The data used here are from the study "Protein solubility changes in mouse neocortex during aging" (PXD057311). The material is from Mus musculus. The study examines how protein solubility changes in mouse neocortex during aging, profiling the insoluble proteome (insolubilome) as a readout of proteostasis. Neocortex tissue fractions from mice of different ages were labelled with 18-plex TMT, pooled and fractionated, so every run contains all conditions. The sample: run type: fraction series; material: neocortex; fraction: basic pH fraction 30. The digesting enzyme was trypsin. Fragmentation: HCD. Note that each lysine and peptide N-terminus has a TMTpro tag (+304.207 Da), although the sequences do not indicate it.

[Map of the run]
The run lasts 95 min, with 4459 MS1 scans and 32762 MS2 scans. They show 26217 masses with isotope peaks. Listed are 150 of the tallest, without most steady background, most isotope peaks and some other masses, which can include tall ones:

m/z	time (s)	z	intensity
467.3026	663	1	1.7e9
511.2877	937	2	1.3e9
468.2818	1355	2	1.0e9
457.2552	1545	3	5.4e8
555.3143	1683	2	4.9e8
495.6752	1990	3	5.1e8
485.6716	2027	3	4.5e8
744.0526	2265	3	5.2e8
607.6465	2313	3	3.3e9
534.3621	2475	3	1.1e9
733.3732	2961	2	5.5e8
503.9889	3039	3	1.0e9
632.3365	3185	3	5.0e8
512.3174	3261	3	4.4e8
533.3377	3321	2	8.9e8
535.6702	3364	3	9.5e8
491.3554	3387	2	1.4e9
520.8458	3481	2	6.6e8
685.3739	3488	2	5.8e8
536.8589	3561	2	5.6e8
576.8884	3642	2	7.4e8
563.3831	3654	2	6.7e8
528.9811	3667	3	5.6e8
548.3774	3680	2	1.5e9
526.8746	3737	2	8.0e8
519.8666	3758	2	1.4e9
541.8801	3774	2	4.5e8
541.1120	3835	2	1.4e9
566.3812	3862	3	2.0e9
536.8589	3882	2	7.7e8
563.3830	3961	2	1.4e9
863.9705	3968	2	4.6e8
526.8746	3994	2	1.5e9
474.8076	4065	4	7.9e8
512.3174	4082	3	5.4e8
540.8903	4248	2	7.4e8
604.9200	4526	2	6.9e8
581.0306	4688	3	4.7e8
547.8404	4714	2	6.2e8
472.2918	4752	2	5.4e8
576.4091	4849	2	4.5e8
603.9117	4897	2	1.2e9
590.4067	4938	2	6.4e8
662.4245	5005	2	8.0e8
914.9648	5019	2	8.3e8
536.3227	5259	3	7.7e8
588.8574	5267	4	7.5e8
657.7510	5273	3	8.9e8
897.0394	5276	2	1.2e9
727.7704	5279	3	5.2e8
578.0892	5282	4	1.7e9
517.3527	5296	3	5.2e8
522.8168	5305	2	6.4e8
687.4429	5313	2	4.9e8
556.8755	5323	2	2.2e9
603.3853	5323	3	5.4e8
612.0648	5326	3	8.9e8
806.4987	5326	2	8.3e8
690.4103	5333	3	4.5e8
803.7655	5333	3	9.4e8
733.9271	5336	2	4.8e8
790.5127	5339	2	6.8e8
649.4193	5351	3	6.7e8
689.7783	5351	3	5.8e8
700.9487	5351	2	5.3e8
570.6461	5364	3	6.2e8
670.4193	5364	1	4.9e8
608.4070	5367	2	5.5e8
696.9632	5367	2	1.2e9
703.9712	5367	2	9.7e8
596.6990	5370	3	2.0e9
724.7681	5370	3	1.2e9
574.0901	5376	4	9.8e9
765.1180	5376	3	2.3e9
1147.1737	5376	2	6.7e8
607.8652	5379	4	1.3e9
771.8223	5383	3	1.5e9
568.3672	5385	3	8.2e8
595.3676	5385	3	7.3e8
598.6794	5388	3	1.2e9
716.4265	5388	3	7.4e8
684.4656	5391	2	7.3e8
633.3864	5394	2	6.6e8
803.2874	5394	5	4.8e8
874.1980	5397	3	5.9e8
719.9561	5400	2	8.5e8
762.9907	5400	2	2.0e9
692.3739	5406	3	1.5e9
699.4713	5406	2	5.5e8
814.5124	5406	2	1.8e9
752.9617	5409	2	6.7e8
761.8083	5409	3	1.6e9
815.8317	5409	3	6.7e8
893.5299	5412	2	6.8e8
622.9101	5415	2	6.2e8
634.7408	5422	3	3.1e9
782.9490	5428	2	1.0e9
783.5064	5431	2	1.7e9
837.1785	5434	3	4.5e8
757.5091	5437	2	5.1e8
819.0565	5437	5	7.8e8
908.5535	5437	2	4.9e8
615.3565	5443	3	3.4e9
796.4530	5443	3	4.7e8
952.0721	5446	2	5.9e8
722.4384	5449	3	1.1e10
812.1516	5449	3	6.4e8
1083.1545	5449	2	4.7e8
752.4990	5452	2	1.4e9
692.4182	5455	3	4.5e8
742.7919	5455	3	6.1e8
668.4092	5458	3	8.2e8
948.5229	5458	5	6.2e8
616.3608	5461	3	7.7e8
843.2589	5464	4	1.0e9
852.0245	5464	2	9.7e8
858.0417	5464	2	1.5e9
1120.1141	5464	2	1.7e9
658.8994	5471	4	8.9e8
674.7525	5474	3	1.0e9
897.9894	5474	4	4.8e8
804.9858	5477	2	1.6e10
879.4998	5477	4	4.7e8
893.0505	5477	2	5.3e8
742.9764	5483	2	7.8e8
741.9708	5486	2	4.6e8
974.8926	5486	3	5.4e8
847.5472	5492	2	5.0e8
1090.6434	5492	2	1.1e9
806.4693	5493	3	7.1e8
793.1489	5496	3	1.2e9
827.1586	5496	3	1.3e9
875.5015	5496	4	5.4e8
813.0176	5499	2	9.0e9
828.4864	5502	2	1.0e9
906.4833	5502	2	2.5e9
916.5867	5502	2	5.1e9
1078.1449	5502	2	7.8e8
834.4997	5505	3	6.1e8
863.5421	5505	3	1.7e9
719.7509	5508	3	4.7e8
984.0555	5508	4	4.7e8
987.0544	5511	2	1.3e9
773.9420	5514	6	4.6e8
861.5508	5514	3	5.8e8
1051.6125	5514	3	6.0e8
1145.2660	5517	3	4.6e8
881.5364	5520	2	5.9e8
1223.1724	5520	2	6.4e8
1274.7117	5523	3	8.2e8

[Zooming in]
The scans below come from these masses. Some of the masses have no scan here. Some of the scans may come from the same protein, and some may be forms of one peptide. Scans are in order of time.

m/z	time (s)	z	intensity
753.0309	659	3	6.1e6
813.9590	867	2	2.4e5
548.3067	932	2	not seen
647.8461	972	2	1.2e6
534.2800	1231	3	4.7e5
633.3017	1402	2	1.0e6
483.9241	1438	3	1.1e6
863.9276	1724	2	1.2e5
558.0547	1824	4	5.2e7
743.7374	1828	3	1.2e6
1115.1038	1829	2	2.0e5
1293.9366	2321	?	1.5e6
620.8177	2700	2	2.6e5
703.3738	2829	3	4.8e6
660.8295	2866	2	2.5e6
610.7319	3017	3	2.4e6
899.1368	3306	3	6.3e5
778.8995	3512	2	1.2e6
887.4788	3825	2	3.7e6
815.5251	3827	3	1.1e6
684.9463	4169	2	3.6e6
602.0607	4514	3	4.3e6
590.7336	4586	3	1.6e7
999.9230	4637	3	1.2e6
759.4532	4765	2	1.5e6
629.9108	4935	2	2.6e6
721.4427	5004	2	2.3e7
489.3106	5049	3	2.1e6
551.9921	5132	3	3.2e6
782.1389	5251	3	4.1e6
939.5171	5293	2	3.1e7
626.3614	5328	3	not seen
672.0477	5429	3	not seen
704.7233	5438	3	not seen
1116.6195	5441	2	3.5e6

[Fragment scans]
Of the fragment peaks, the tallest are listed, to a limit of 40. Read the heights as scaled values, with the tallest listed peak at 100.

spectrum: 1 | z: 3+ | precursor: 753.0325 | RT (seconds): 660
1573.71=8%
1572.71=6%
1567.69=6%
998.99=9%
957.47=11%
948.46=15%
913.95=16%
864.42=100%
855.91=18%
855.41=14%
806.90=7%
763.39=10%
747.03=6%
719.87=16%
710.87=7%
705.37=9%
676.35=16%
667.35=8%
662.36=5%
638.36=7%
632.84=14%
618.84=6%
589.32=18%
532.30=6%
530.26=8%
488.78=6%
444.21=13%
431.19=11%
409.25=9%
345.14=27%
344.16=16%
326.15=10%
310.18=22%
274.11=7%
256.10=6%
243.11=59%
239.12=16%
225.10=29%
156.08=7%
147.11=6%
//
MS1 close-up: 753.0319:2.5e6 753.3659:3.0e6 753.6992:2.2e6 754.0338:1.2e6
Labelled peaks:
y2-H2O+: 225.10
internal TH: 239.12
y2+: 243.11
y3-H2O+: 326.15
y3+: 344.16
y4+: 431.19
b6++: 488.78
y5+: 530.26
b7++: 532.30
b8++: 589.32
b9++: 632.84
b10-H2O++: 667.35
b10++: 676.35
b11-H2O++: 710.87
b11++: 719.87
prec-H2O+++: 747.03
b12++: 763.39
b13++: 806.90
b14-H2O++: 855.41
b14-NH3++: 855.91
b14++: 864.42
b15++: 913.95
b16-H2O++: 948.46
b16++: 957.47
b17-H2O++: 998.99
Likeliest peptide: RAQTTNSNSSSSSDVSTHS (almost certain)
From: CLIP-associating protein 1 (Clasp1, Q80TV8)

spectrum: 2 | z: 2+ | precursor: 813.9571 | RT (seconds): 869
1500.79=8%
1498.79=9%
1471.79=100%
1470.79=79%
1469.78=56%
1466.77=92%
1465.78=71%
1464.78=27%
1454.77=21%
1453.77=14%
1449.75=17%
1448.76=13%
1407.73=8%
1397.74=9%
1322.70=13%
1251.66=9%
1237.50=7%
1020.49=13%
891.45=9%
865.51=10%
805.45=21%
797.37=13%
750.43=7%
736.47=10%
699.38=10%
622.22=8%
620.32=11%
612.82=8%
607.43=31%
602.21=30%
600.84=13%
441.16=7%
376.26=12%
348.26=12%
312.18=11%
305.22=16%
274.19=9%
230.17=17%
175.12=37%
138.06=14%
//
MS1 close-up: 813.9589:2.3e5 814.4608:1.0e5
Labelled peaks:
y1+: 175.12
whole tag: 305.22
a1+: 348.26
b1+: 376.26
y2+: 607.43
y3+: 736.47
prec-NH3++: 805.45
y4+: 865.51
b5+: 891.45
b6+: 1020.49
y7+: 1251.66
Likeliest peptide: AQEEEEKR (highly likely)
From: Ankyrin repeat domain 34A (Ankrd34a, B2RW11)

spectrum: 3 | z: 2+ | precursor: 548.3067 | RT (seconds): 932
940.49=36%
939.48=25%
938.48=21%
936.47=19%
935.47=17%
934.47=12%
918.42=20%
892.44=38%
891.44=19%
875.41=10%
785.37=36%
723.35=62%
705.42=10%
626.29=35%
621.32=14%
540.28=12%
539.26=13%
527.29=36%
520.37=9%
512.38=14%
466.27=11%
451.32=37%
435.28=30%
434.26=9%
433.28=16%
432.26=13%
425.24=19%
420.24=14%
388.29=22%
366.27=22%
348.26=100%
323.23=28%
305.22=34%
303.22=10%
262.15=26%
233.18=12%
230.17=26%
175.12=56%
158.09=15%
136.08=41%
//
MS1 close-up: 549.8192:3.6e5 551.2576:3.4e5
Labelled peaks:
y1-NH3+: 158.09
y1+: 175.12
y2+: 262.15
whole tag: 305.22
b4+: 705.42
Likeliest peptide: VETAESR (highly likely)
From: E3 ubiquitin-protein ligase BRE1A (Rnf20, Q5DTM8)

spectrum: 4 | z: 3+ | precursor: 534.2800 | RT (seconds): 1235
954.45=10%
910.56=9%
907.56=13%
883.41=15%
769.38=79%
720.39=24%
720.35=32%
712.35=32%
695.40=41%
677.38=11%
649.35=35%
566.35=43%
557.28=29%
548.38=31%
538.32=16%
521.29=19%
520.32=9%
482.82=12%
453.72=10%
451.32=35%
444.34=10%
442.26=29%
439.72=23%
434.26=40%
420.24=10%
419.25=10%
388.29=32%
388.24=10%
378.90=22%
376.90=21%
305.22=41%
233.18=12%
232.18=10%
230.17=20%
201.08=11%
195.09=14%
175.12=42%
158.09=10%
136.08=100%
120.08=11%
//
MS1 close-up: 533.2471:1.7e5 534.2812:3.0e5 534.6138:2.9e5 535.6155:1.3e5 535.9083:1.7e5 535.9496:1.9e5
Labelled peaks:
imm(Y): 136.08
whole tag: 305.22
b1+: 434.26
y1+: 451.32
b5++: 453.72
y2+: 566.35
y3-H2O+: 677.38
y3+: 695.40
b3+: 712.35
b4+: 769.38
Likeliest peptide: EYDGHEDK (almost certain)
From: Angiomotin-like protein 1 (Amotl1, Q9D4H4)

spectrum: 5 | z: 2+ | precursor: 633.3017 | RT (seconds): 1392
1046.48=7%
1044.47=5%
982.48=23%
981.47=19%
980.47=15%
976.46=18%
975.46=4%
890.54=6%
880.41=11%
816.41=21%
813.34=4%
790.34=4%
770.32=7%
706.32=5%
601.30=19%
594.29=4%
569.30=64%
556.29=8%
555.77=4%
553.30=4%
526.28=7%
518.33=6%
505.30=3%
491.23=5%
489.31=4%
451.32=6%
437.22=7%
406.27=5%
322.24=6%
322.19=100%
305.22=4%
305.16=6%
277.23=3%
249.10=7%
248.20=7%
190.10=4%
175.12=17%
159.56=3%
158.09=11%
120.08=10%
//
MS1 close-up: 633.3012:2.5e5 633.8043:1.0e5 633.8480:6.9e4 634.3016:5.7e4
Labelled peaks:
imm(F): 120.08
y1-NH3+: 158.09
y1+: 175.12
y2-NH3+: 305.16
whole tag: 305.22
y2+: 322.19
b1+: 406.27
y3+: 437.22
b2-CH4SO+: 489.31
b2+: 553.30
prec-CH4SO++: 601.30
b5-CH4SO+: 880.41
Likeliest peptide: TM(+15.99)M(+15.99)EDFR (almost certain)
From: Eukaryotic translation initiation factor 3 subunit B (Eif3b, Q8JZQ9)

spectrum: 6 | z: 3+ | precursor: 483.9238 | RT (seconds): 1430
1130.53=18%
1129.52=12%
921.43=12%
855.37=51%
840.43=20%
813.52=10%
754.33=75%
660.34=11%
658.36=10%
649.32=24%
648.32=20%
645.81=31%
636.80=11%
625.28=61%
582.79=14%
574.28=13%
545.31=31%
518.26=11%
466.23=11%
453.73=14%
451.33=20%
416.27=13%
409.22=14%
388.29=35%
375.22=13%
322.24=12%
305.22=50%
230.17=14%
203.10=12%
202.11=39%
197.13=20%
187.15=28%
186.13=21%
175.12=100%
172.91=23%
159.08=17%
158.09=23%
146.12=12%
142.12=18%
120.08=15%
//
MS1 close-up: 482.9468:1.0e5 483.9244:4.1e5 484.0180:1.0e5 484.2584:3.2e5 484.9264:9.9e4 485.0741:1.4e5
Labelled peaks:
y1-NH3+: 158.09
y1+: 175.12
whole tag: 305.22
y3+: 416.27
y4+: 545.31
y7+: 921.43
Likeliest peptide: HSM(+15.99)QTEQIR (highly likely)
From: Ankyrin repeat domain 34A (Ankrd34a, B2RW11)

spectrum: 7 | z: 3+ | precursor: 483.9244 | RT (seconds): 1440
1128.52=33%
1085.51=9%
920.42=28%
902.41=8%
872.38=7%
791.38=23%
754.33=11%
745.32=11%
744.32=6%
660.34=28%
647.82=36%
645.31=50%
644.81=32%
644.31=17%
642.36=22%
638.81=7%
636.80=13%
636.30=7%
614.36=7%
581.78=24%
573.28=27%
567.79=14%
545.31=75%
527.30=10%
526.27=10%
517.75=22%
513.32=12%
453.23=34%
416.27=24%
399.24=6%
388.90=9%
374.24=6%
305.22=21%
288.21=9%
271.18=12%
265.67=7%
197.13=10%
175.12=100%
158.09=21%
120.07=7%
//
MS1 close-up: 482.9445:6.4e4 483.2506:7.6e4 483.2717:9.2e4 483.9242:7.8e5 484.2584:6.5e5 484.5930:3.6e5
Same precursor as scan 6 and at about the same time. Shared peaks include scan 6's y1+, y3+ and y4+.
Labelled peaks:
y1-NH3+: 158.09
y1+: 175.12
y2-NH3+: 271.18
y2+: 288.21
whole tag: 305.22
y3-NH3+: 399.24
y3+: 416.27
b5++: 453.23
b6++: 517.75
y4-H2O+: 527.30
y4+: 545.31
b7++: 581.78
Likeliest peptide: HSM(+15.99)QTEQIR (almost certain)
From: Ankyrin repeat domain 34A (Ankrd34a, B2RW11)

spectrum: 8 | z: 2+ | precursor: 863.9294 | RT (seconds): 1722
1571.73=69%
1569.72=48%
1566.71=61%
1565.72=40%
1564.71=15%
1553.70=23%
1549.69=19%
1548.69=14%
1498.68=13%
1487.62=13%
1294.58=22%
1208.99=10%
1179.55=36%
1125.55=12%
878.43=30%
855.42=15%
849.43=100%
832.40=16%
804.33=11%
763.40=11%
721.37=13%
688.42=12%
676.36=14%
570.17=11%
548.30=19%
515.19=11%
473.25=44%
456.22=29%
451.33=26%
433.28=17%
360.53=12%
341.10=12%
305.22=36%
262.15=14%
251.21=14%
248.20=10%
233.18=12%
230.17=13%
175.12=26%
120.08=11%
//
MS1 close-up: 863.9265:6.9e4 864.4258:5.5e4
Labelled peaks:
imm(F): 120.08
y1+: 175.12
whole tag: 305.22
b1+: 433.28
y4-NH3+: 456.22
y4+: 473.25
b2+: 548.30
b3+: 676.36
y6+: 721.37
b4+: 763.40
y7-NH3+: 832.40
y7+: 849.43
prec-NH3++: 855.42
b5+: 878.43
y10+: 1179.55
y11+: 1294.58
Likeliest peptide: QDQSDQFTPSNR (almost certain)
From: Zinc finger protein 827 (Znf827, Q505G8)

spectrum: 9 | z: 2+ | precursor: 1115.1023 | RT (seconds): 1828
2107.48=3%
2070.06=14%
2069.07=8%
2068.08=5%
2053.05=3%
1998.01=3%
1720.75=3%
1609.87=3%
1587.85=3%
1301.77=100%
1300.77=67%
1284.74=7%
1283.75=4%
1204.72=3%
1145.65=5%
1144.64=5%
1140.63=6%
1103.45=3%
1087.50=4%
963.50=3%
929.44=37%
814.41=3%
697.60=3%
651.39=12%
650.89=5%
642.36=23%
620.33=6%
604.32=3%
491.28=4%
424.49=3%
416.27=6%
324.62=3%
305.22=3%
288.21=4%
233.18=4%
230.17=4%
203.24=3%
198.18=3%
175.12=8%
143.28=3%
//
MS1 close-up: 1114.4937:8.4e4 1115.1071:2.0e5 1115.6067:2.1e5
Labelled peaks:
y1+: 175.12
y2+: 288.21
whole tag: 305.22
y3+: 416.27
b2+: 491.28
b3+: 620.33
y5+: 642.36
y8++: 650.89
b5+: 814.41
b6+: 929.44
y8-NH3+: 1283.75
y8+: 1300.77
y8+ M+1: 1301.77
b9+: 1587.85
y11+: 1609.87
Likeliest peptide: GEEGHDPKEPEQLR (almost certain)
From: Heterogeneous nuclear ribonucleoprotein A3 (Hnrnpa3, Q8BG05)

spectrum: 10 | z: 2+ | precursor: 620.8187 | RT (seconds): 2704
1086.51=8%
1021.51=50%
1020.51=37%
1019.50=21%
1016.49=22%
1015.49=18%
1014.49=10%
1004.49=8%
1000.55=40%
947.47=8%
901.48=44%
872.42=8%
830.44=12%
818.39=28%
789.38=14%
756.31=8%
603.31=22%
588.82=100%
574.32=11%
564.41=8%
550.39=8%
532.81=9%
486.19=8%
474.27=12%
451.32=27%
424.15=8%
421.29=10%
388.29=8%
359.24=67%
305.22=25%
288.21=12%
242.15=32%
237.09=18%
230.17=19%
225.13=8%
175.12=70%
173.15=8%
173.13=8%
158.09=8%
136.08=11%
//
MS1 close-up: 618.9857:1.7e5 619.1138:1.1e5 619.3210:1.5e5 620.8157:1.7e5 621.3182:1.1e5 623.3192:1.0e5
Labelled peaks:
y1-NH3+: 158.09
y1+: 175.12
y2+: 288.21
whole tag: 305.22
y3+: 359.24
y4+: 474.27
b3-CH4SO+: 574.32
prec-CH4SO++: 588.82
y5+: 603.31
y7+: 789.38
b5-CH4SO+: 818.39
Likeliest peptide: M(+15.99)ADEDALR (almost certain)
From: E3 ubiquitin-protein ligase BRE1A (Rnf20, Q5DTM8)

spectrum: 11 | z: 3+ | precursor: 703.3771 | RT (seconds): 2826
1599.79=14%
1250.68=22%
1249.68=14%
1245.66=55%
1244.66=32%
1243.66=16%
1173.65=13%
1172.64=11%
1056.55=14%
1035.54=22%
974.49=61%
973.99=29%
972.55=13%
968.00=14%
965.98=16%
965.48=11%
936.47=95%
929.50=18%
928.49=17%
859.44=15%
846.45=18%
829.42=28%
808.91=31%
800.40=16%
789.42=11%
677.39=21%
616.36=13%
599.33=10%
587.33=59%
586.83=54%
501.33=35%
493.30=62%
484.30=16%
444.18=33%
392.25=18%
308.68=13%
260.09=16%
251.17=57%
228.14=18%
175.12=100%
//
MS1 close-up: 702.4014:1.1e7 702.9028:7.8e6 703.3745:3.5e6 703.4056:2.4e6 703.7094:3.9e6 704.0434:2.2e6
Labelled peaks:
y1+: 175.12
internal VQ: 228.14
y4++: 251.17
internal SGD: 260.09
y5++: 308.68
b1+: 392.25
internal PSSGD: 444.18
y4-NH3+: 484.30
b2+: 493.30
y4+: 501.33
y10++: 586.83
y10++ M+1: 587.33
y5-NH3+: 599.33
y5+: 616.36
b4+: 677.39
y7-NH3+: 829.42
y7+: 846.45
y8-NH3+: 928.49
y8-NH3+ M+1: 929.50
b7+: 936.47
b8+: 1035.54
y9-NH3+: 1056.55
y10+: 1172.64
y10+ M+1: 1173.65
b10-H2O+: 1244.66
Likeliest peptide: STPSSGDVQVTEDAVRR (almost certain)
From: General transcription factor IIF subunit 1 (Gtf2f1, Q3THK3)

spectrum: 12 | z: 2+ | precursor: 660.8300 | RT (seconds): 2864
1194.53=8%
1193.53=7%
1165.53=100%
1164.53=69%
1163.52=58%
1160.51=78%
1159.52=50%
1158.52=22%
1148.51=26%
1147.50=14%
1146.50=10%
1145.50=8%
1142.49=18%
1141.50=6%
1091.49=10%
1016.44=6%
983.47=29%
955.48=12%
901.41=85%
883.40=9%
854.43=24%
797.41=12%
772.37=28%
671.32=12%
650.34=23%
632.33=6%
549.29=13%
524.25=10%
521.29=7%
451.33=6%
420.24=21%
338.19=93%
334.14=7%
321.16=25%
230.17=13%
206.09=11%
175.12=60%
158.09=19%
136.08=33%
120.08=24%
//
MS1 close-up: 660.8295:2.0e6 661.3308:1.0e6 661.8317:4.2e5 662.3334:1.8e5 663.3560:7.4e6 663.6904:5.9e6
Labelled peaks:
imm(F): 120.08
imm(Y): 136.08
y1-NH3+: 158.09
y1+: 175.12
y2-NH3+: 321.16
internal FGE: 334.14
y2+: 338.19
b1+: 420.24
a2+: 521.29
y4+: 524.25
b2+: 549.29
b3-H2O+: 632.33
b3+: 650.34
y5+: 671.32
y6+: 772.37
b4+: 797.41
b5+: 854.43
y7-H2O+: 883.40
y7+: 901.41
a6+: 955.48
b6+: 983.47
Likeliest peptide: DETFGEYR (almost certain)
From: Neural cell adhesion molecule L1 (L1cam, P11627) (or a close relative)

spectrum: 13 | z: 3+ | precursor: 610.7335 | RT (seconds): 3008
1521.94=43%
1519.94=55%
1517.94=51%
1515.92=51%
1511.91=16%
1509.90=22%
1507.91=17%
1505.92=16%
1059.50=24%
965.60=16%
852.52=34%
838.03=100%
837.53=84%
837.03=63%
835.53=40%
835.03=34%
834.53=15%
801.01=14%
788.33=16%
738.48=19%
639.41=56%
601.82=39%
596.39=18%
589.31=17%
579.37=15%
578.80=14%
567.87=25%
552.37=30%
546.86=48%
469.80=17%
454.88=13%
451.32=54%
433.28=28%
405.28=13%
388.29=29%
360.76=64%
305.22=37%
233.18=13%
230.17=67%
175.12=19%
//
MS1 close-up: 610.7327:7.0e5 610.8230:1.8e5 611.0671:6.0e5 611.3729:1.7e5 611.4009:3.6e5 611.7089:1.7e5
Labelled peaks:
whole tag: 305.22
a1+: 405.28
b1+: 433.28
y1+: 451.32
b4++: 546.86
y2+: 552.37
b5++: 596.39
y3+: 639.41
y4+: 738.48
y5+: 852.52
y6+: 965.60
Likeliest peptide: QKLNVSTK (almost certain)
From: Myosin-11 (Myh11, O08638)

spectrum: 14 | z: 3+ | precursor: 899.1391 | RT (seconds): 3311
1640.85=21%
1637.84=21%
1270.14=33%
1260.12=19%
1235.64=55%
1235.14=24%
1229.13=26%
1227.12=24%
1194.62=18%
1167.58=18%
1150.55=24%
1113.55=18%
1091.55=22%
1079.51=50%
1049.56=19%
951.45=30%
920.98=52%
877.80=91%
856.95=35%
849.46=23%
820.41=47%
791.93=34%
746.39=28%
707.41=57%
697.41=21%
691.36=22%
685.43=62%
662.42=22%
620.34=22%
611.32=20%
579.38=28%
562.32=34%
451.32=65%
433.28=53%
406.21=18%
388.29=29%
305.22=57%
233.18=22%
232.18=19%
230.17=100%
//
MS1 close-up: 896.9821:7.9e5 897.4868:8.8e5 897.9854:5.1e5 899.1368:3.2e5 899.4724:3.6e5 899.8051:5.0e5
Labelled peaks:
whole tag: 305.22
b1+: 433.28
y1+: 451.32
b2+: 562.32
y2+: 579.38
y3-CH4SO+: 662.42
b3+: 691.36
b8++: 791.93
b4+: 820.41
prec-CH4SO+++: 877.80
b10++: 920.98
b5+: 951.45
y6-CH4SO+: 1049.56
b6+: 1079.51
y6+: 1113.55
b7+: 1150.55
Likeliest peptide: QEEEMQAKEEEM(+15.99)QK (almost certain)
From: Myosin-11 (Myh11, O08638)

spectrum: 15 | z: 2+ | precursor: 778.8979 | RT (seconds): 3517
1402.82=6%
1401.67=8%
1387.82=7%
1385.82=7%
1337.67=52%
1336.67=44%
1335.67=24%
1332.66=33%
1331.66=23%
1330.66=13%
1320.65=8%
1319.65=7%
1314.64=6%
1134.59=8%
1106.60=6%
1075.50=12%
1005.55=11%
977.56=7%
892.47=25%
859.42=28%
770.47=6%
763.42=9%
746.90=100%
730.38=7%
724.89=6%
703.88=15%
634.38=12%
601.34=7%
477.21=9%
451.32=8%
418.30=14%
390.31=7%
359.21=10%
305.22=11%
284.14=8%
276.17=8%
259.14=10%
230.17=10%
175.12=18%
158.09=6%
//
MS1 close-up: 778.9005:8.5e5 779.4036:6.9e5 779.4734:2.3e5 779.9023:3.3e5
Labelled peaks:
y1-NH3+: 158.09
y1+: 175.12
y2-NH3+: 259.14
y2+: 276.17
whole tag: 305.22
y3-CH4SO+: 359.21
a1+: 390.31
b1+: 418.30
y5-CH4SO+: 601.34
b3+: 634.38
y6-CH4SO+: 730.38
prec-CH4SO++: 746.90
b4+: 763.42
y7-CH4SO+: 859.42
b5+: 892.47
a6+: 977.56
b6+: 1005.55
y9-CH4SO+: 1075.50
a7+: 1106.60
b7+: 1134.59
Likeliest peptide: LTDEEIEM(+15.99)TR (almost certain)
From: Mitochondrial-processing peptidase subunit alpha (Pmpca, Q9DC61)

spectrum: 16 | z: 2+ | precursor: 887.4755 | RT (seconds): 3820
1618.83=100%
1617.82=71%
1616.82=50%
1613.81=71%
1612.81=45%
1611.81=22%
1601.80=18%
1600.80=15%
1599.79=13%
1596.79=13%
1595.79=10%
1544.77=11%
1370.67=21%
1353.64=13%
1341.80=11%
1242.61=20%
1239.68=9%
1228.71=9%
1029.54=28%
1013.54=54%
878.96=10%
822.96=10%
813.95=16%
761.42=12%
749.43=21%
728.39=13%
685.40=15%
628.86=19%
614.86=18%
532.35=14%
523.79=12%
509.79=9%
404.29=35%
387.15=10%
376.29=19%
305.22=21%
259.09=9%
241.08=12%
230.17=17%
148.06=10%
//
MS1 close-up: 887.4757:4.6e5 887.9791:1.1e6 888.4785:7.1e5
Labelled peaks:
y1+: 148.06
y2-H2O+: 259.09
whole tag: 305.22
a1+: 376.29
y3-H2O+: 387.15
b1+: 404.29
b7++: 523.79
b2+: 532.35
b9++: 628.86
b10++: 685.40
y6+: 728.39
b11++: 749.43
b5+: 761.42
b12++: 813.95
prec-NH3++: 878.96
y8+: 1013.54
b7-NH3+: 1029.54
b9-NH3+: 1239.68
y11+: 1242.61
y12-NH3+: 1353.64
y12+: 1370.67
Likeliest peptide: VQGGDREPLLQEE (almost certain)
From: RING finger protein 112 (Rnf112, Q96DY5)

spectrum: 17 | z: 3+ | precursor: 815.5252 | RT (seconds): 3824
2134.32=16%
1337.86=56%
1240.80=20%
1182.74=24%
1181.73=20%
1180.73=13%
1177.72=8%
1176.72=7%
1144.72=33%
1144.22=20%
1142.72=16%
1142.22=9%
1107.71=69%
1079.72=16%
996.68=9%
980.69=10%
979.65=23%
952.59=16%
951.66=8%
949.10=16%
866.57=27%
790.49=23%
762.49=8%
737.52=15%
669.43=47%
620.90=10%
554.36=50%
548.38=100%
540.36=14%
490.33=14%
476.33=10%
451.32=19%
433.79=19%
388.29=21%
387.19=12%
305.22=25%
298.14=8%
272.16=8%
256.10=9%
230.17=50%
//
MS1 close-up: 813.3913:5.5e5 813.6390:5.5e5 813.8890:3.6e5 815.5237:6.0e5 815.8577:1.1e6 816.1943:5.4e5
Labelled peaks:
whole tag: 305.22
b2++: 433.79
y1+: 451.32
b3++: 490.33
y2+: 548.38
b4++: 554.36
y5++: 620.90
y6++: 669.43
b1+: 737.52
internal PPYK: 790.49
b2+: 866.57
b8++: 949.10
a3+: 951.66
b3+: 979.65
a4+: 1079.72
b4+: 1107.71
y5+: 1240.80
y6+: 1337.86
Likeliest peptide: KEIQPPYKPK (almost certain)
From: Isoform Beta-II of Protein kinase C beta type (Prkcb, P68404-2) (or a close relative)

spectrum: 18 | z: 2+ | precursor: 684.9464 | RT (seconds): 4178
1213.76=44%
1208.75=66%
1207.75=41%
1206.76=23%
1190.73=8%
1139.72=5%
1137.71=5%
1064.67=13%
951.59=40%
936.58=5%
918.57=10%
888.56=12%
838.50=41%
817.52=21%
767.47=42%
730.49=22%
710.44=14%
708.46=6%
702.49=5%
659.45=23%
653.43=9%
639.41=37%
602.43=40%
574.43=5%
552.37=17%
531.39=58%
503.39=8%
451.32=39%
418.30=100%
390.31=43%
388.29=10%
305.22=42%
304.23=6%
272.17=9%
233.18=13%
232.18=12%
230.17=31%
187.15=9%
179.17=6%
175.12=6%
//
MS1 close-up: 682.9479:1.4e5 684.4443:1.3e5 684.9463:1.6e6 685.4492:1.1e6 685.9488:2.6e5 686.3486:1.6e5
Labelled peaks:
whole tag: 305.22
a1+: 390.31
b1+: 418.30
y1+: 451.32
a2+: 503.39
b2+: 531.39
y2+: 552.37
a3+: 574.43
b3+: 602.43
y3+: 639.41
b4+: 659.45
a5+: 702.49
y4+: 710.44
b5+: 730.49
y5+: 767.47
b6+: 817.52
y6+: 838.50
b7+: 918.57
y7+: 951.59
Likeliest peptide: LLAGASTK (almost certain)
From: E3 ubiquitin-protein ligase SH3RF3 (Sh3rf3, Q8C120)

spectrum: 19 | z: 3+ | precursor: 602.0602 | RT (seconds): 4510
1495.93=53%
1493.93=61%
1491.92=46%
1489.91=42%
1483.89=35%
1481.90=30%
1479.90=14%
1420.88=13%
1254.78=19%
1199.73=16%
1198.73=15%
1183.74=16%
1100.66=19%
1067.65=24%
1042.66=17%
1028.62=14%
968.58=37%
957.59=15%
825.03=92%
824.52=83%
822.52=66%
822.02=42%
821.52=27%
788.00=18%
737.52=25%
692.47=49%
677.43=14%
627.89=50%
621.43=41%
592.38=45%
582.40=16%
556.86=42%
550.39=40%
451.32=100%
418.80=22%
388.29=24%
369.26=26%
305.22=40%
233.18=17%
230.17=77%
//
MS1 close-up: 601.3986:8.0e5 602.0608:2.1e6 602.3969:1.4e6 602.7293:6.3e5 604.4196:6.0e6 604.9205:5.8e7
Labelled peaks:
whole tag: 305.22
b1++: 369.26
b2++: 418.80
y1+: 451.32
y2+: 550.39
b4++: 556.86
b5++: 592.38
y3+: 621.43
b6++: 627.89
b7++: 677.43
y4+: 692.47
b1+: 737.52
y5+: 821.52
y6+: 968.58
y7+: 1067.65
b5+: 1183.74
b6+: 1254.78
Likeliest peptide: KVFEAAVK (almost certain)
From: Beta-secretase 1 (Bace1, P56818)

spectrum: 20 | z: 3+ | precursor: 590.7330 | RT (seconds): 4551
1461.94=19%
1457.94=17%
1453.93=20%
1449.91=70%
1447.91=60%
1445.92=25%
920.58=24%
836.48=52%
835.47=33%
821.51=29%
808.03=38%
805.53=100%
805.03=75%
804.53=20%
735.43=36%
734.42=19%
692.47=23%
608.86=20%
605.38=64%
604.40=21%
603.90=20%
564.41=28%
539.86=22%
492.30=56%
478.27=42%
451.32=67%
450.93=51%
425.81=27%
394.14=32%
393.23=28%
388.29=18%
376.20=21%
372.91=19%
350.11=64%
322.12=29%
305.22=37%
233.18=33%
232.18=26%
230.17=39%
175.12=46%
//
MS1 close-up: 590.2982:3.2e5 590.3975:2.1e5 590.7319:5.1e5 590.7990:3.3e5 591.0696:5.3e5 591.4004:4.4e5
Labelled peaks:
whole tag: 305.22
b2++: 425.81
y1+: 451.32
b4++: 539.86
y2+: 564.41
b5++: 603.90
b5++ M+1: 604.40
y3+: 692.47
y4+: 821.51
y5+: 920.58
Likeliest peptide: KLVEQLK (almost certain)
From: Guanine nucleotide-binding protein G(I)/G(S)/G(O) subunit gamma-2 (Gng2, P63213) (or a close relative)

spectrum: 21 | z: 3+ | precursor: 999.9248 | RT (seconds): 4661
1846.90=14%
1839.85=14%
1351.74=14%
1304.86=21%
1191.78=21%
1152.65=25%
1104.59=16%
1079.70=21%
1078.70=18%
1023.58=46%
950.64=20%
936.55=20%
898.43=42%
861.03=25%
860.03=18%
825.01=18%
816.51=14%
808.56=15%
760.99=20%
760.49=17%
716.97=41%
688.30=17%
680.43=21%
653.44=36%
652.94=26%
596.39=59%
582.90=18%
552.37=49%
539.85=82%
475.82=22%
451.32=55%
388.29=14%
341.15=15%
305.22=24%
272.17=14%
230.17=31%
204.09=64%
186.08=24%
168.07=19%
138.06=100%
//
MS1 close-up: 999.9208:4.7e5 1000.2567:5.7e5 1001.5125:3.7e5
Labelled peaks:
whole tag: 305.22
y1+: 451.32
b4++: 475.82
b5++: 539.85
y2+: 552.37
b6++: 596.39
b7++: 652.94
b7++ M+1: 653.44
y3+: 680.43
b8++: 716.97
b9++: 760.49
b9++ M+1: 760.99
b2+: 808.56
b11++: 860.03
y6+: 936.55
b4+: 950.64
y7+: 1023.58
b5+: 1078.70
b5+ M+1: 1079.70
b6+: 1191.78
b7+: 1304.86
Likeliest peptide: KAAAQLLQSQAQQSGAQQTK (almost certain)
From: Septin-11 (Septin11, Q8C1B7)

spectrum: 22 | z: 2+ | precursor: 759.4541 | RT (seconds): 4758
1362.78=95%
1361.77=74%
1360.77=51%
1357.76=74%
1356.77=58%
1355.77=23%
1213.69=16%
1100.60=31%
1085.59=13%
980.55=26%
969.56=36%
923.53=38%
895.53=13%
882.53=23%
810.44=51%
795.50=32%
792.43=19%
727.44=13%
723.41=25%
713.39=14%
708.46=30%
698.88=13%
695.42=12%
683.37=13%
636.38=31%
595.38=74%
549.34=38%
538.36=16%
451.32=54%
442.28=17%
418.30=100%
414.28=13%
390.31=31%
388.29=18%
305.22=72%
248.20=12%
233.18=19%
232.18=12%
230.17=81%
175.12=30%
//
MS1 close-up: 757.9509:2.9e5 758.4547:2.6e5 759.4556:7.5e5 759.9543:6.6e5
Labelled peaks:
whole tag: 305.22
a1+: 390.31
b1+: 418.30
y1+: 451.32
y2+: 538.36
b2+: 549.34
y3+: 595.38
b3+: 636.38
a4+: 695.42
y4+: 708.46
b4+: 723.41
b5-H2O+: 792.43
y5+: 795.50
b5+: 810.44
y6+: 882.53
a6+: 895.53
b6+: 923.53
y7+: 969.56
b7+: 980.55
y8+: 1100.60
Likeliest peptide: LMSSSLGSK (almost certain)
From: CLIP-associating protein 1 (Clasp1, Q80TV8)

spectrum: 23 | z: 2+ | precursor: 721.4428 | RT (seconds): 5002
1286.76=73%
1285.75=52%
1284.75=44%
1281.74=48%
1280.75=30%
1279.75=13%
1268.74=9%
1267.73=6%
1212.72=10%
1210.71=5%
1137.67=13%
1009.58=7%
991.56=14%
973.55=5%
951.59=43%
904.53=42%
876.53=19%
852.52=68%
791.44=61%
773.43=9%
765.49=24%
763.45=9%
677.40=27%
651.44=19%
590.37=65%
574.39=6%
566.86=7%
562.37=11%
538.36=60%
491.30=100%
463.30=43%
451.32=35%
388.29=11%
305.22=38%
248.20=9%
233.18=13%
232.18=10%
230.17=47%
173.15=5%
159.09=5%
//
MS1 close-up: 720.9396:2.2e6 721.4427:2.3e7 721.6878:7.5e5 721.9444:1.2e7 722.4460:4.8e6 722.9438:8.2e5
Labelled peaks:
imm(W): 159.09
whole tag: 305.22
y1+: 451.32
a1+: 463.30
b1+: 491.30
y2+: 538.36
a2+: 562.37
b2+: 590.37
y3+: 651.44
b3+: 677.40
a4+: 763.45
y4+: 765.49
b4-H2O+: 773.43
b4+: 791.44
y5+: 852.52
a5+: 876.53
b5+: 904.53
y6+: 951.59
b6-H2O+: 973.55
b6+: 991.56
Likeliest peptide: WVSNISK (almost certain)
From: Dystonin (Dst, Q91ZU6)

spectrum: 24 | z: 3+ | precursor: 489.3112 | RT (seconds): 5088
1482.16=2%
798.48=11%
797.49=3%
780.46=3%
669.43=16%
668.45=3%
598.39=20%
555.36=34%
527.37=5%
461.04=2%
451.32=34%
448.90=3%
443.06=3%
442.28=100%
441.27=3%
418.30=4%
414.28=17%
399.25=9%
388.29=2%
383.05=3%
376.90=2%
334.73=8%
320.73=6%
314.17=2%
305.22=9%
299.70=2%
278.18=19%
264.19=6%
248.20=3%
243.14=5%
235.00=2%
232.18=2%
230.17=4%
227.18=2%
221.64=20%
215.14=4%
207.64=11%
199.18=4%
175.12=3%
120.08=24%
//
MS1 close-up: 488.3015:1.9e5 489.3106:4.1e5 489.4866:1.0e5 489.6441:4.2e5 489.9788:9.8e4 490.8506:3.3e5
Labelled peaks:
imm(F): 120.08
internal LL-CO: 199.18
internal LE-CO: 215.14
b1++: 221.64
internal LL: 227.18
internal LE: 243.14
b2++: 278.18
y2++: 299.70
whole tag: 305.22
internal LEA: 314.17
b3++: 334.73
b4++: 399.25
a1+: 414.28
b1+: 442.28
y1+: 451.32
a2+: 527.37
b2+: 555.36
y2+: 598.39
b3+: 668.45
y3+: 669.43
y4-H2O+: 780.46
b4+: 797.49
y4+: 798.48
Likeliest peptide: HLLEAFK (almost certain)
From: Lysine-specific demethylase PHF2 (Phf2, Q9WTU0)

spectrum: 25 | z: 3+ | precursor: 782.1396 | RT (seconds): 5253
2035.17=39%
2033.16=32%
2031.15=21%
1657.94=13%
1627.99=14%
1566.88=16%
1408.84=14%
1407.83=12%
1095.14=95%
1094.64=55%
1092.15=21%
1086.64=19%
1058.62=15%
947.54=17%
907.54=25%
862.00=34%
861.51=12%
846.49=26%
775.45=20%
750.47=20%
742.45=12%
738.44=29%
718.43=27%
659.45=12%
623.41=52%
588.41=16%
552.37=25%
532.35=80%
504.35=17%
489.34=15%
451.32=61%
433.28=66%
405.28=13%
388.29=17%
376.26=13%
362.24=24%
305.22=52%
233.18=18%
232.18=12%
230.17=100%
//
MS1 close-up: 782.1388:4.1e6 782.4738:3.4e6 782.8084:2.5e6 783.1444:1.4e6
Labelled peaks:
whole tag: 305.22
b1+: 362.24
a2+: 405.28
b2+: 433.28
y1+: 451.32
a3+: 504.35
b3+: 532.35
y2+: 552.37
y3+: 623.41
b4+: 718.43
y4+: 738.44
b5+: 775.45
b6+: 846.49
b11++: 861.51
b7+: 947.54
Likeliest peptide: GAVWGATLNKDATK (almost certain)
From: Serine-threonine kinase receptor-associated protein (Strap, Q9Z1Z2)

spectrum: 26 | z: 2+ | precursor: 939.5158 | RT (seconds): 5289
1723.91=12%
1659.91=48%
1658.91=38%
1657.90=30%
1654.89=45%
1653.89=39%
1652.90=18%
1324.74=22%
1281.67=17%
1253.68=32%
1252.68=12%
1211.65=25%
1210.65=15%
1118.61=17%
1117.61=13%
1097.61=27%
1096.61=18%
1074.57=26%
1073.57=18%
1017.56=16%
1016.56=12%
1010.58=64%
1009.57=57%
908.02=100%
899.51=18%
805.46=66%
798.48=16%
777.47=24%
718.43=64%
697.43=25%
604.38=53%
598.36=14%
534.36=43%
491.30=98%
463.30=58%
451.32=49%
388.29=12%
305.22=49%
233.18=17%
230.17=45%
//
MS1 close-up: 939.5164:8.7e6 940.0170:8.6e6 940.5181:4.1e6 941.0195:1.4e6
Labelled peaks:
whole tag: 305.22
y1+: 451.32
a1+: 463.30
b1+: 491.30
y2-CH4SO+: 534.36
y2+: 598.36
b2+: 604.38
y3-CH4SO+: 697.43
b3+: 718.43
a4+: 777.47
y4-CH4SO+: 798.48
b4+: 805.46
y6-CH4SO+: 1009.57
y6-CH4SO+ M+1: 1010.58
b6+: 1016.56
y6+: 1073.57
y7-CH4SO+: 1096.61
b7+: 1117.61
b7+ M+1: 1118.61
y8-CH4SO+: 1210.65
Likeliest peptide: WLNSPNTYM(+15.99)K (almost certain)
From: Gamma-adducin (Add3, Q9QYB5)

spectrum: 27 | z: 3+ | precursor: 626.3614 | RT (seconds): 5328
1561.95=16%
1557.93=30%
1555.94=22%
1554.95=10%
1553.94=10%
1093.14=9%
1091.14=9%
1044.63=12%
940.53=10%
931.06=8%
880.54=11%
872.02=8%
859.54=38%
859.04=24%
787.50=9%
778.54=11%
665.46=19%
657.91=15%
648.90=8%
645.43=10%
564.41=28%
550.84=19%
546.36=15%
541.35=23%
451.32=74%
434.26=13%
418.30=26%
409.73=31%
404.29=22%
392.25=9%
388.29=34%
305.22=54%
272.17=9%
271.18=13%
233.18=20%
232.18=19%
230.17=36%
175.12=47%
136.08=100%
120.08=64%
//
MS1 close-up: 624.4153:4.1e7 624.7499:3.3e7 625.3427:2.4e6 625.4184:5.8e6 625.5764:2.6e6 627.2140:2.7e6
Labelled peaks:
imm(F): 120.08
imm(Y): 136.08
b2++: 271.18
whole tag: 305.22
b1+: 404.29
b4++: 409.73
y1+: 451.32
b2+: 541.35
y2+: 564.41
Likeliest peptide: VHYNYANFLK (almost certain)
From: Protein O-mannosyl-transferase TMTC1 (Tmtc1, Q3UV71)

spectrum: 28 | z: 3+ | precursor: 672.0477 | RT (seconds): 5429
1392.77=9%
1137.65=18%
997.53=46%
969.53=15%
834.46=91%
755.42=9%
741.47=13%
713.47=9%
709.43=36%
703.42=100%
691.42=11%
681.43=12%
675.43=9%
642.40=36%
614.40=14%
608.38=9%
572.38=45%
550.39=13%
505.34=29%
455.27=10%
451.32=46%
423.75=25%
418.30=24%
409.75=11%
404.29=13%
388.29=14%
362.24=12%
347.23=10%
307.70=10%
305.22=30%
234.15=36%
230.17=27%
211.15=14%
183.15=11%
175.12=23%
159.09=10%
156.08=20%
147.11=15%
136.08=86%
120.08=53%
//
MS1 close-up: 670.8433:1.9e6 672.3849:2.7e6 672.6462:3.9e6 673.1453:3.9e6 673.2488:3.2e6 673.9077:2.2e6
Labelled peaks:
imm(F): 120.08
whole tag: 305.22
b1+: 404.29
b5++: 423.75
y1+: 451.32
y2+: 550.39
b3+: 608.38
y3+: 681.43
b4-H2O+: 691.42
b4+: 709.43
Likeliest peptide: VFGTHLMQDMVK (almost certain)
From: N-alpha-acetyltransferase 35, NatC auxiliary subunit (Naa35, Q6PHQ8)

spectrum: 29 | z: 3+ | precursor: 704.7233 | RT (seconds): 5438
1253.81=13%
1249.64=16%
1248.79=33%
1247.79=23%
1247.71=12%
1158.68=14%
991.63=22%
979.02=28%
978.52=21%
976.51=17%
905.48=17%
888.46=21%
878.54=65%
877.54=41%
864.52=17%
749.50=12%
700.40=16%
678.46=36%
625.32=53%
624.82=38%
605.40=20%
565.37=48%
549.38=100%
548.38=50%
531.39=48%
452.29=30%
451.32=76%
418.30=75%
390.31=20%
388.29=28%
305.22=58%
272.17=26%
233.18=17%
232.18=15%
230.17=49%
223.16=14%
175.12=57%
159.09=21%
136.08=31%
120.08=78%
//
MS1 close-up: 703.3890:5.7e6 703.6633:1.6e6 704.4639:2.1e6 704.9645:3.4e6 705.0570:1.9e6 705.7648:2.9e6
Labelled peaks:
imm(F): 120.08
y1+: 175.12
y2+: 272.17
whole tag: 305.22
b1+: 452.29
b2+: 565.37
y12++: 624.82
y12++ M+1: 625.32
b3+: 678.46
y6-NH3+: 700.40
b4+: 749.50
b5+: 864.52
y8-NH3+: 888.46
y8+: 905.48
Likeliest peptide: FILADGASQGMAAFRPR (almost certain)
From: Dystonin (Dst, Q91ZU6)

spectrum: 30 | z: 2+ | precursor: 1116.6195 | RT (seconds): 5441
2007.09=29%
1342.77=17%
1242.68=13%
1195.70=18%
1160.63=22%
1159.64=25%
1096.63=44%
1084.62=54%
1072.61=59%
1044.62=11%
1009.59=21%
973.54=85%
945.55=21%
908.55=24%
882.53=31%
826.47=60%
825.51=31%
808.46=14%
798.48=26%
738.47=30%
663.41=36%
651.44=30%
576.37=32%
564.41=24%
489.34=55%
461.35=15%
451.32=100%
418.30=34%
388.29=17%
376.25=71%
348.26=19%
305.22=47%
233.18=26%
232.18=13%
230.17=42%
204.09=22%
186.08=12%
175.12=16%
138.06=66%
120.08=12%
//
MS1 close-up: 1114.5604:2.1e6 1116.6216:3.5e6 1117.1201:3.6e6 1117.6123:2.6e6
Labelled peaks:
imm(F): 120.08
whole tag: 305.22
a1+: 348.26
b1+: 376.25
y1+: 451.32
a2+: 461.35
b2+: 489.34
y2+: 564.41
b3+: 576.37
y3+: 651.44
b4+: 663.41
y4+: 738.47
a5+: 798.48
b5-H2O+: 808.46
y5+: 825.51
b5+: 826.47
y6-CH4SO+: 908.55
a6+: 945.55
b6+: 973.54
y7-CH4SO+: 1009.59
a7+: 1044.62
b7+: 1072.61
prec-CH4SO++: 1084.62
y8-CH4SO+: 1096.63
b8+: 1159.64
y8+: 1160.63
y9-CH4SO+: 1195.70
b9-H2O+: 1242.68
y10-CH4SO+: 1342.77
Likeliest peptide: AISSYFVSTM(+15.99)SSSIK (almost certain)
From: Core histone macro-H2A.1 (Macroh2a1, Q9QZQ8)

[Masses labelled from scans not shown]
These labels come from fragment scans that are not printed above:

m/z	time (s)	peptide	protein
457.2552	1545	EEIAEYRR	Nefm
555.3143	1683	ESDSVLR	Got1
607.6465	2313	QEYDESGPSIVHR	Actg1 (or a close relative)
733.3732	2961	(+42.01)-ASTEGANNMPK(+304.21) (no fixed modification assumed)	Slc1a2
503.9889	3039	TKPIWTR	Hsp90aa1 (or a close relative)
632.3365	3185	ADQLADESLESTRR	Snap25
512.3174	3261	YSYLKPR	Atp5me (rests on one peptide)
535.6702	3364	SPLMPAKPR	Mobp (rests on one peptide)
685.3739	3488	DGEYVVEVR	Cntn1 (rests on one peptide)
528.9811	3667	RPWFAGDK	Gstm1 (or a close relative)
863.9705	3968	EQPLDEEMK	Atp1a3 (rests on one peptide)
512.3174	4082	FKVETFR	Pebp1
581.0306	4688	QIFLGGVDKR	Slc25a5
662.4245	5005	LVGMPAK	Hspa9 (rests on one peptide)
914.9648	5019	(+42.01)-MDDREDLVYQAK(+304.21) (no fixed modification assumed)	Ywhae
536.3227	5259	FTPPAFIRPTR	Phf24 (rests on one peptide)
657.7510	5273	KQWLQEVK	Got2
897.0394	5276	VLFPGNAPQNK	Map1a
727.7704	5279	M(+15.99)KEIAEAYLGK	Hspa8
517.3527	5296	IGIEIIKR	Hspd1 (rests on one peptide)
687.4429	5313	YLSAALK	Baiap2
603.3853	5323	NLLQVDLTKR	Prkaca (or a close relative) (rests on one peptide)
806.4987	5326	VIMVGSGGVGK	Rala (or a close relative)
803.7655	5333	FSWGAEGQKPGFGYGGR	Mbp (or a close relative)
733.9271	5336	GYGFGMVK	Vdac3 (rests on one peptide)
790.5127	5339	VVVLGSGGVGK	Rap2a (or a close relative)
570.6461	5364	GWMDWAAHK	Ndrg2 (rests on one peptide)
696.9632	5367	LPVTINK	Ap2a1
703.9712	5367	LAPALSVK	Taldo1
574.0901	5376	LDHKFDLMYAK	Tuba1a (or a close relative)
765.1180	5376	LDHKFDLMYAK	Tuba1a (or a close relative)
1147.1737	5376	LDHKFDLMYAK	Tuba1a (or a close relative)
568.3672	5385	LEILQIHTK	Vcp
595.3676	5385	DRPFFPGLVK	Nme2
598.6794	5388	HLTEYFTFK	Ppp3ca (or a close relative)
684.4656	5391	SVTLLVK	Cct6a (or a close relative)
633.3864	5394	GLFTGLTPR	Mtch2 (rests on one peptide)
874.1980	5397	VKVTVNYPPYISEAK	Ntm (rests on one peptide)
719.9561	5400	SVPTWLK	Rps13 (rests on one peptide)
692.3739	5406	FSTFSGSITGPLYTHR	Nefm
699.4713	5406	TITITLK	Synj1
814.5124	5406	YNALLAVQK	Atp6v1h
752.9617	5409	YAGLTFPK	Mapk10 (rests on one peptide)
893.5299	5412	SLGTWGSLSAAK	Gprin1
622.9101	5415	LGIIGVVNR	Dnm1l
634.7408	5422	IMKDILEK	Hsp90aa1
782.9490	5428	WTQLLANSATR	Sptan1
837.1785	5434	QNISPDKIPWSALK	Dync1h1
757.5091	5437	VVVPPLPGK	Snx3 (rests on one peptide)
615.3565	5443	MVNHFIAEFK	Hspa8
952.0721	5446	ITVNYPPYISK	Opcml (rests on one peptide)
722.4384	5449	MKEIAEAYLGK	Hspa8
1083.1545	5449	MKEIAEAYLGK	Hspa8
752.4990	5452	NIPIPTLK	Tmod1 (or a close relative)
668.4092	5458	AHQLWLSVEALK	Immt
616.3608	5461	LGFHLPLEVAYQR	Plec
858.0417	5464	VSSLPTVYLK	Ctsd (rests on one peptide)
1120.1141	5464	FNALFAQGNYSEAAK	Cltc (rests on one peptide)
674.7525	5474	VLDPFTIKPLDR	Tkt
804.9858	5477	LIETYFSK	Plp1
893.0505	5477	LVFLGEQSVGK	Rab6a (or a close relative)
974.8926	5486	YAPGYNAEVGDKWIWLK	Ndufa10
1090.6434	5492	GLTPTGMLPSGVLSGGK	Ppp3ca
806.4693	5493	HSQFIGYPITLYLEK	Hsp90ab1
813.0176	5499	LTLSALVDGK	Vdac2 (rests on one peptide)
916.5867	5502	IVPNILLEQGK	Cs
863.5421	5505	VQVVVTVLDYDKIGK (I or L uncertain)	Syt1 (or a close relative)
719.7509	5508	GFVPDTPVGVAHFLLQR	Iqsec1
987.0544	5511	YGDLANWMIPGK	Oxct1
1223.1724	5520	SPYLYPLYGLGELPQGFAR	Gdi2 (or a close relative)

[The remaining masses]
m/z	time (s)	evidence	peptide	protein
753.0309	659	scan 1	RAQTTNSNSSSSSDVSTHS	Clasp1
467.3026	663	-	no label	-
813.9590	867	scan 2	AQEEEEKR	Ankrd34a
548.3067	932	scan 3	VETAESR	Rnf20
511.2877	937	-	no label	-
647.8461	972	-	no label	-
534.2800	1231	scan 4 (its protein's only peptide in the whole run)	EYDGHEDK	Amotl1 (rests on one peptide)
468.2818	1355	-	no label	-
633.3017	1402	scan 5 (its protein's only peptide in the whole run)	TM(+15.99)M(+15.99)EDFR	Eif3b (rests on one peptide)
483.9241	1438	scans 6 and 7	HSM(+15.99)QTEQIR	Ankrd34a
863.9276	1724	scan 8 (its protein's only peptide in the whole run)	QDQSDQFTPSNR	Znf827 (rests on one peptide)
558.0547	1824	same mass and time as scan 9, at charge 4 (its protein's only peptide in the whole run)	GEEGHDPKEPEQLR	Hnrnpa3 (rests on one peptide)
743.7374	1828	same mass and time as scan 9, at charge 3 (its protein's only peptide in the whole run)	GEEGHDPKEPEQLR	Hnrnpa3 (rests on one peptide)
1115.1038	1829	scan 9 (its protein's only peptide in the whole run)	GEEGHDPKEPEQLR	Hnrnpa3 (rests on one peptide)
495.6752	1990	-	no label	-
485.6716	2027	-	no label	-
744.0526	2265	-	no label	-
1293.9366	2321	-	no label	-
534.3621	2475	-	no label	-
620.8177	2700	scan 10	M(+15.99)ADEDALR	Rnf20
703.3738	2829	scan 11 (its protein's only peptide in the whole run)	STPSSGDVQVTEDAVRR	Gtf2f1 (rests on one peptide)
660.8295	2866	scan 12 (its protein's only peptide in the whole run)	DETFGEYR	L1cam (or a close relative) (rests on one peptide)
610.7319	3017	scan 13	QKLNVSTK	Myh11
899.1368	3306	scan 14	QEEEMQAKEEEM(+15.99)QK	Myh11
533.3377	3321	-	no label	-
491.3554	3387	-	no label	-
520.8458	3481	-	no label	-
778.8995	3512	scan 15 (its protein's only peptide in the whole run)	LTDEEIEM(+15.99)TR	Pmpca (rests on one peptide)
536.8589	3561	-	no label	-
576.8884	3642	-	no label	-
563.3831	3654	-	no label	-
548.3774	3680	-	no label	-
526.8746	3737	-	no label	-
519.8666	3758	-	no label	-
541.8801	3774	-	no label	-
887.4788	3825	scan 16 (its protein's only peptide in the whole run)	VQGGDREPLLQEE	Rnf112 (rests on one peptide)
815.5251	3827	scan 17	KEIQPPYKPK	Prkcb (or a close relative)
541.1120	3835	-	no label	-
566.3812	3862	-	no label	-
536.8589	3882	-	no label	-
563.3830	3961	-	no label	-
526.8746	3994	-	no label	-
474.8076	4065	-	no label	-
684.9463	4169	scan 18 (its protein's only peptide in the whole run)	LLAGASTK	Sh3rf3 (rests on one peptide)
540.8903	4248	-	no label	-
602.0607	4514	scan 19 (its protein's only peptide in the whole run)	KVFEAAVK	Bace1 (rests on one peptide)
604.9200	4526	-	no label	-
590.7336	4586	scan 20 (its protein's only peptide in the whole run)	KLVEQLK	Gng2 (or a close relative) (rests on one peptide)
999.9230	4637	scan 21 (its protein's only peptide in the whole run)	KAAAQLLQSQAQQSGAQQTK	Septin11 (rests on one peptide)
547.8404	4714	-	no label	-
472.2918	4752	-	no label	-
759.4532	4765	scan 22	LMSSSLGSK	Clasp1
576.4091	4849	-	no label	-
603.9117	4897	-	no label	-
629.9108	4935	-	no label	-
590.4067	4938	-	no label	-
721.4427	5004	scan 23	WVSNISK	Dst
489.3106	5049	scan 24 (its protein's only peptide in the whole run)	HLLEAFK	Phf2 (rests on one peptide)
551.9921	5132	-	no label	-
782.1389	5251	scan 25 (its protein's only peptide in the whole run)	GAVWGATLNKDATK	Strap (rests on one peptide)
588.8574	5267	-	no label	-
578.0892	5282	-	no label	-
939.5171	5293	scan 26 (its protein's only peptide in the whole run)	WLNSPNTYM(+15.99)K	Add3 (rests on one peptide)
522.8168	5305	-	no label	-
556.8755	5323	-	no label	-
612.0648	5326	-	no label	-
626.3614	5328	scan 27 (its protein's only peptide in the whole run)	VHYNYANFLK	Tmtc1 (rests on one peptide)
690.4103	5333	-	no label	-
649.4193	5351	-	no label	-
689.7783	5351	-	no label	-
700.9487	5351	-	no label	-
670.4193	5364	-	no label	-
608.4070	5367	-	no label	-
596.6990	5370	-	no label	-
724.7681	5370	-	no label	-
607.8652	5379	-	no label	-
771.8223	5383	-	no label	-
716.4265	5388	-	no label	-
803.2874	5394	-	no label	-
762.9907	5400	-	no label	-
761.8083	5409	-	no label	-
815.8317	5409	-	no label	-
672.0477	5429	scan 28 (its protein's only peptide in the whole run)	VFGTHLMQDMVK	Naa35 (rests on one peptide)
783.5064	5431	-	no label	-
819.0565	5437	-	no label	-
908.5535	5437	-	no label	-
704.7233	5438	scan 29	FILADGASQGMAAFRPR	Dst
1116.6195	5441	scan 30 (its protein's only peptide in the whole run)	AISSYFVSTM(+15.99)SSSIK	Macroh2a1 (rests on one peptide)
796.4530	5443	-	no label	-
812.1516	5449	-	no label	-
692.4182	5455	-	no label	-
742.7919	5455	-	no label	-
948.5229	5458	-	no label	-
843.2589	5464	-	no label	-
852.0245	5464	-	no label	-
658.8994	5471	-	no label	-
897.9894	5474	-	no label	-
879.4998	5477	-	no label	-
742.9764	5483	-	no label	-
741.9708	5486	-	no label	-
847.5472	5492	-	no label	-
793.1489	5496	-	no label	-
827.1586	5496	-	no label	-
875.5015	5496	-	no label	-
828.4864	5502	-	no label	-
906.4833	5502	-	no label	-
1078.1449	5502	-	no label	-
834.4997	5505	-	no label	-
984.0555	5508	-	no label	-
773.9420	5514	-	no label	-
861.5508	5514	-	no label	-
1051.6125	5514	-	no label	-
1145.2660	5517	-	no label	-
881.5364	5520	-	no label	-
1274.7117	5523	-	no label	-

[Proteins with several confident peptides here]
- Scans 1 and 22: 2 peptides of CLIP-associating protein 1 (Clasp1, Q80TV8). These scans cover residues 278-286 and 1517-1535 of its 1535 residues.
- Scans 2, 6 and 7: 2 peptides of Ankyrin repeat domain 34A (Ankrd34a, B2RW11). These scans cover residues 203-210 and 471-479 of its 495 residues.
- Scans 3 and 10: 2 peptides of E3 ubiquitin-protein ligase BRE1A (Rnf20, Q5DTM8). These scans cover residues 257-263 and 693-700 of its 973 residues.
- Scans 13 and 14: 2 peptides of Myosin-11 (Myh11, O08638). These scans cover residues 850-863 and 1330-1337 of its 1972 residues.
- Scans 23 and 29: 2 peptides of Dystonin (Dst, Q91ZU6). These scans cover residues 1451-1457 and 7210-7226 of its 7393 residues.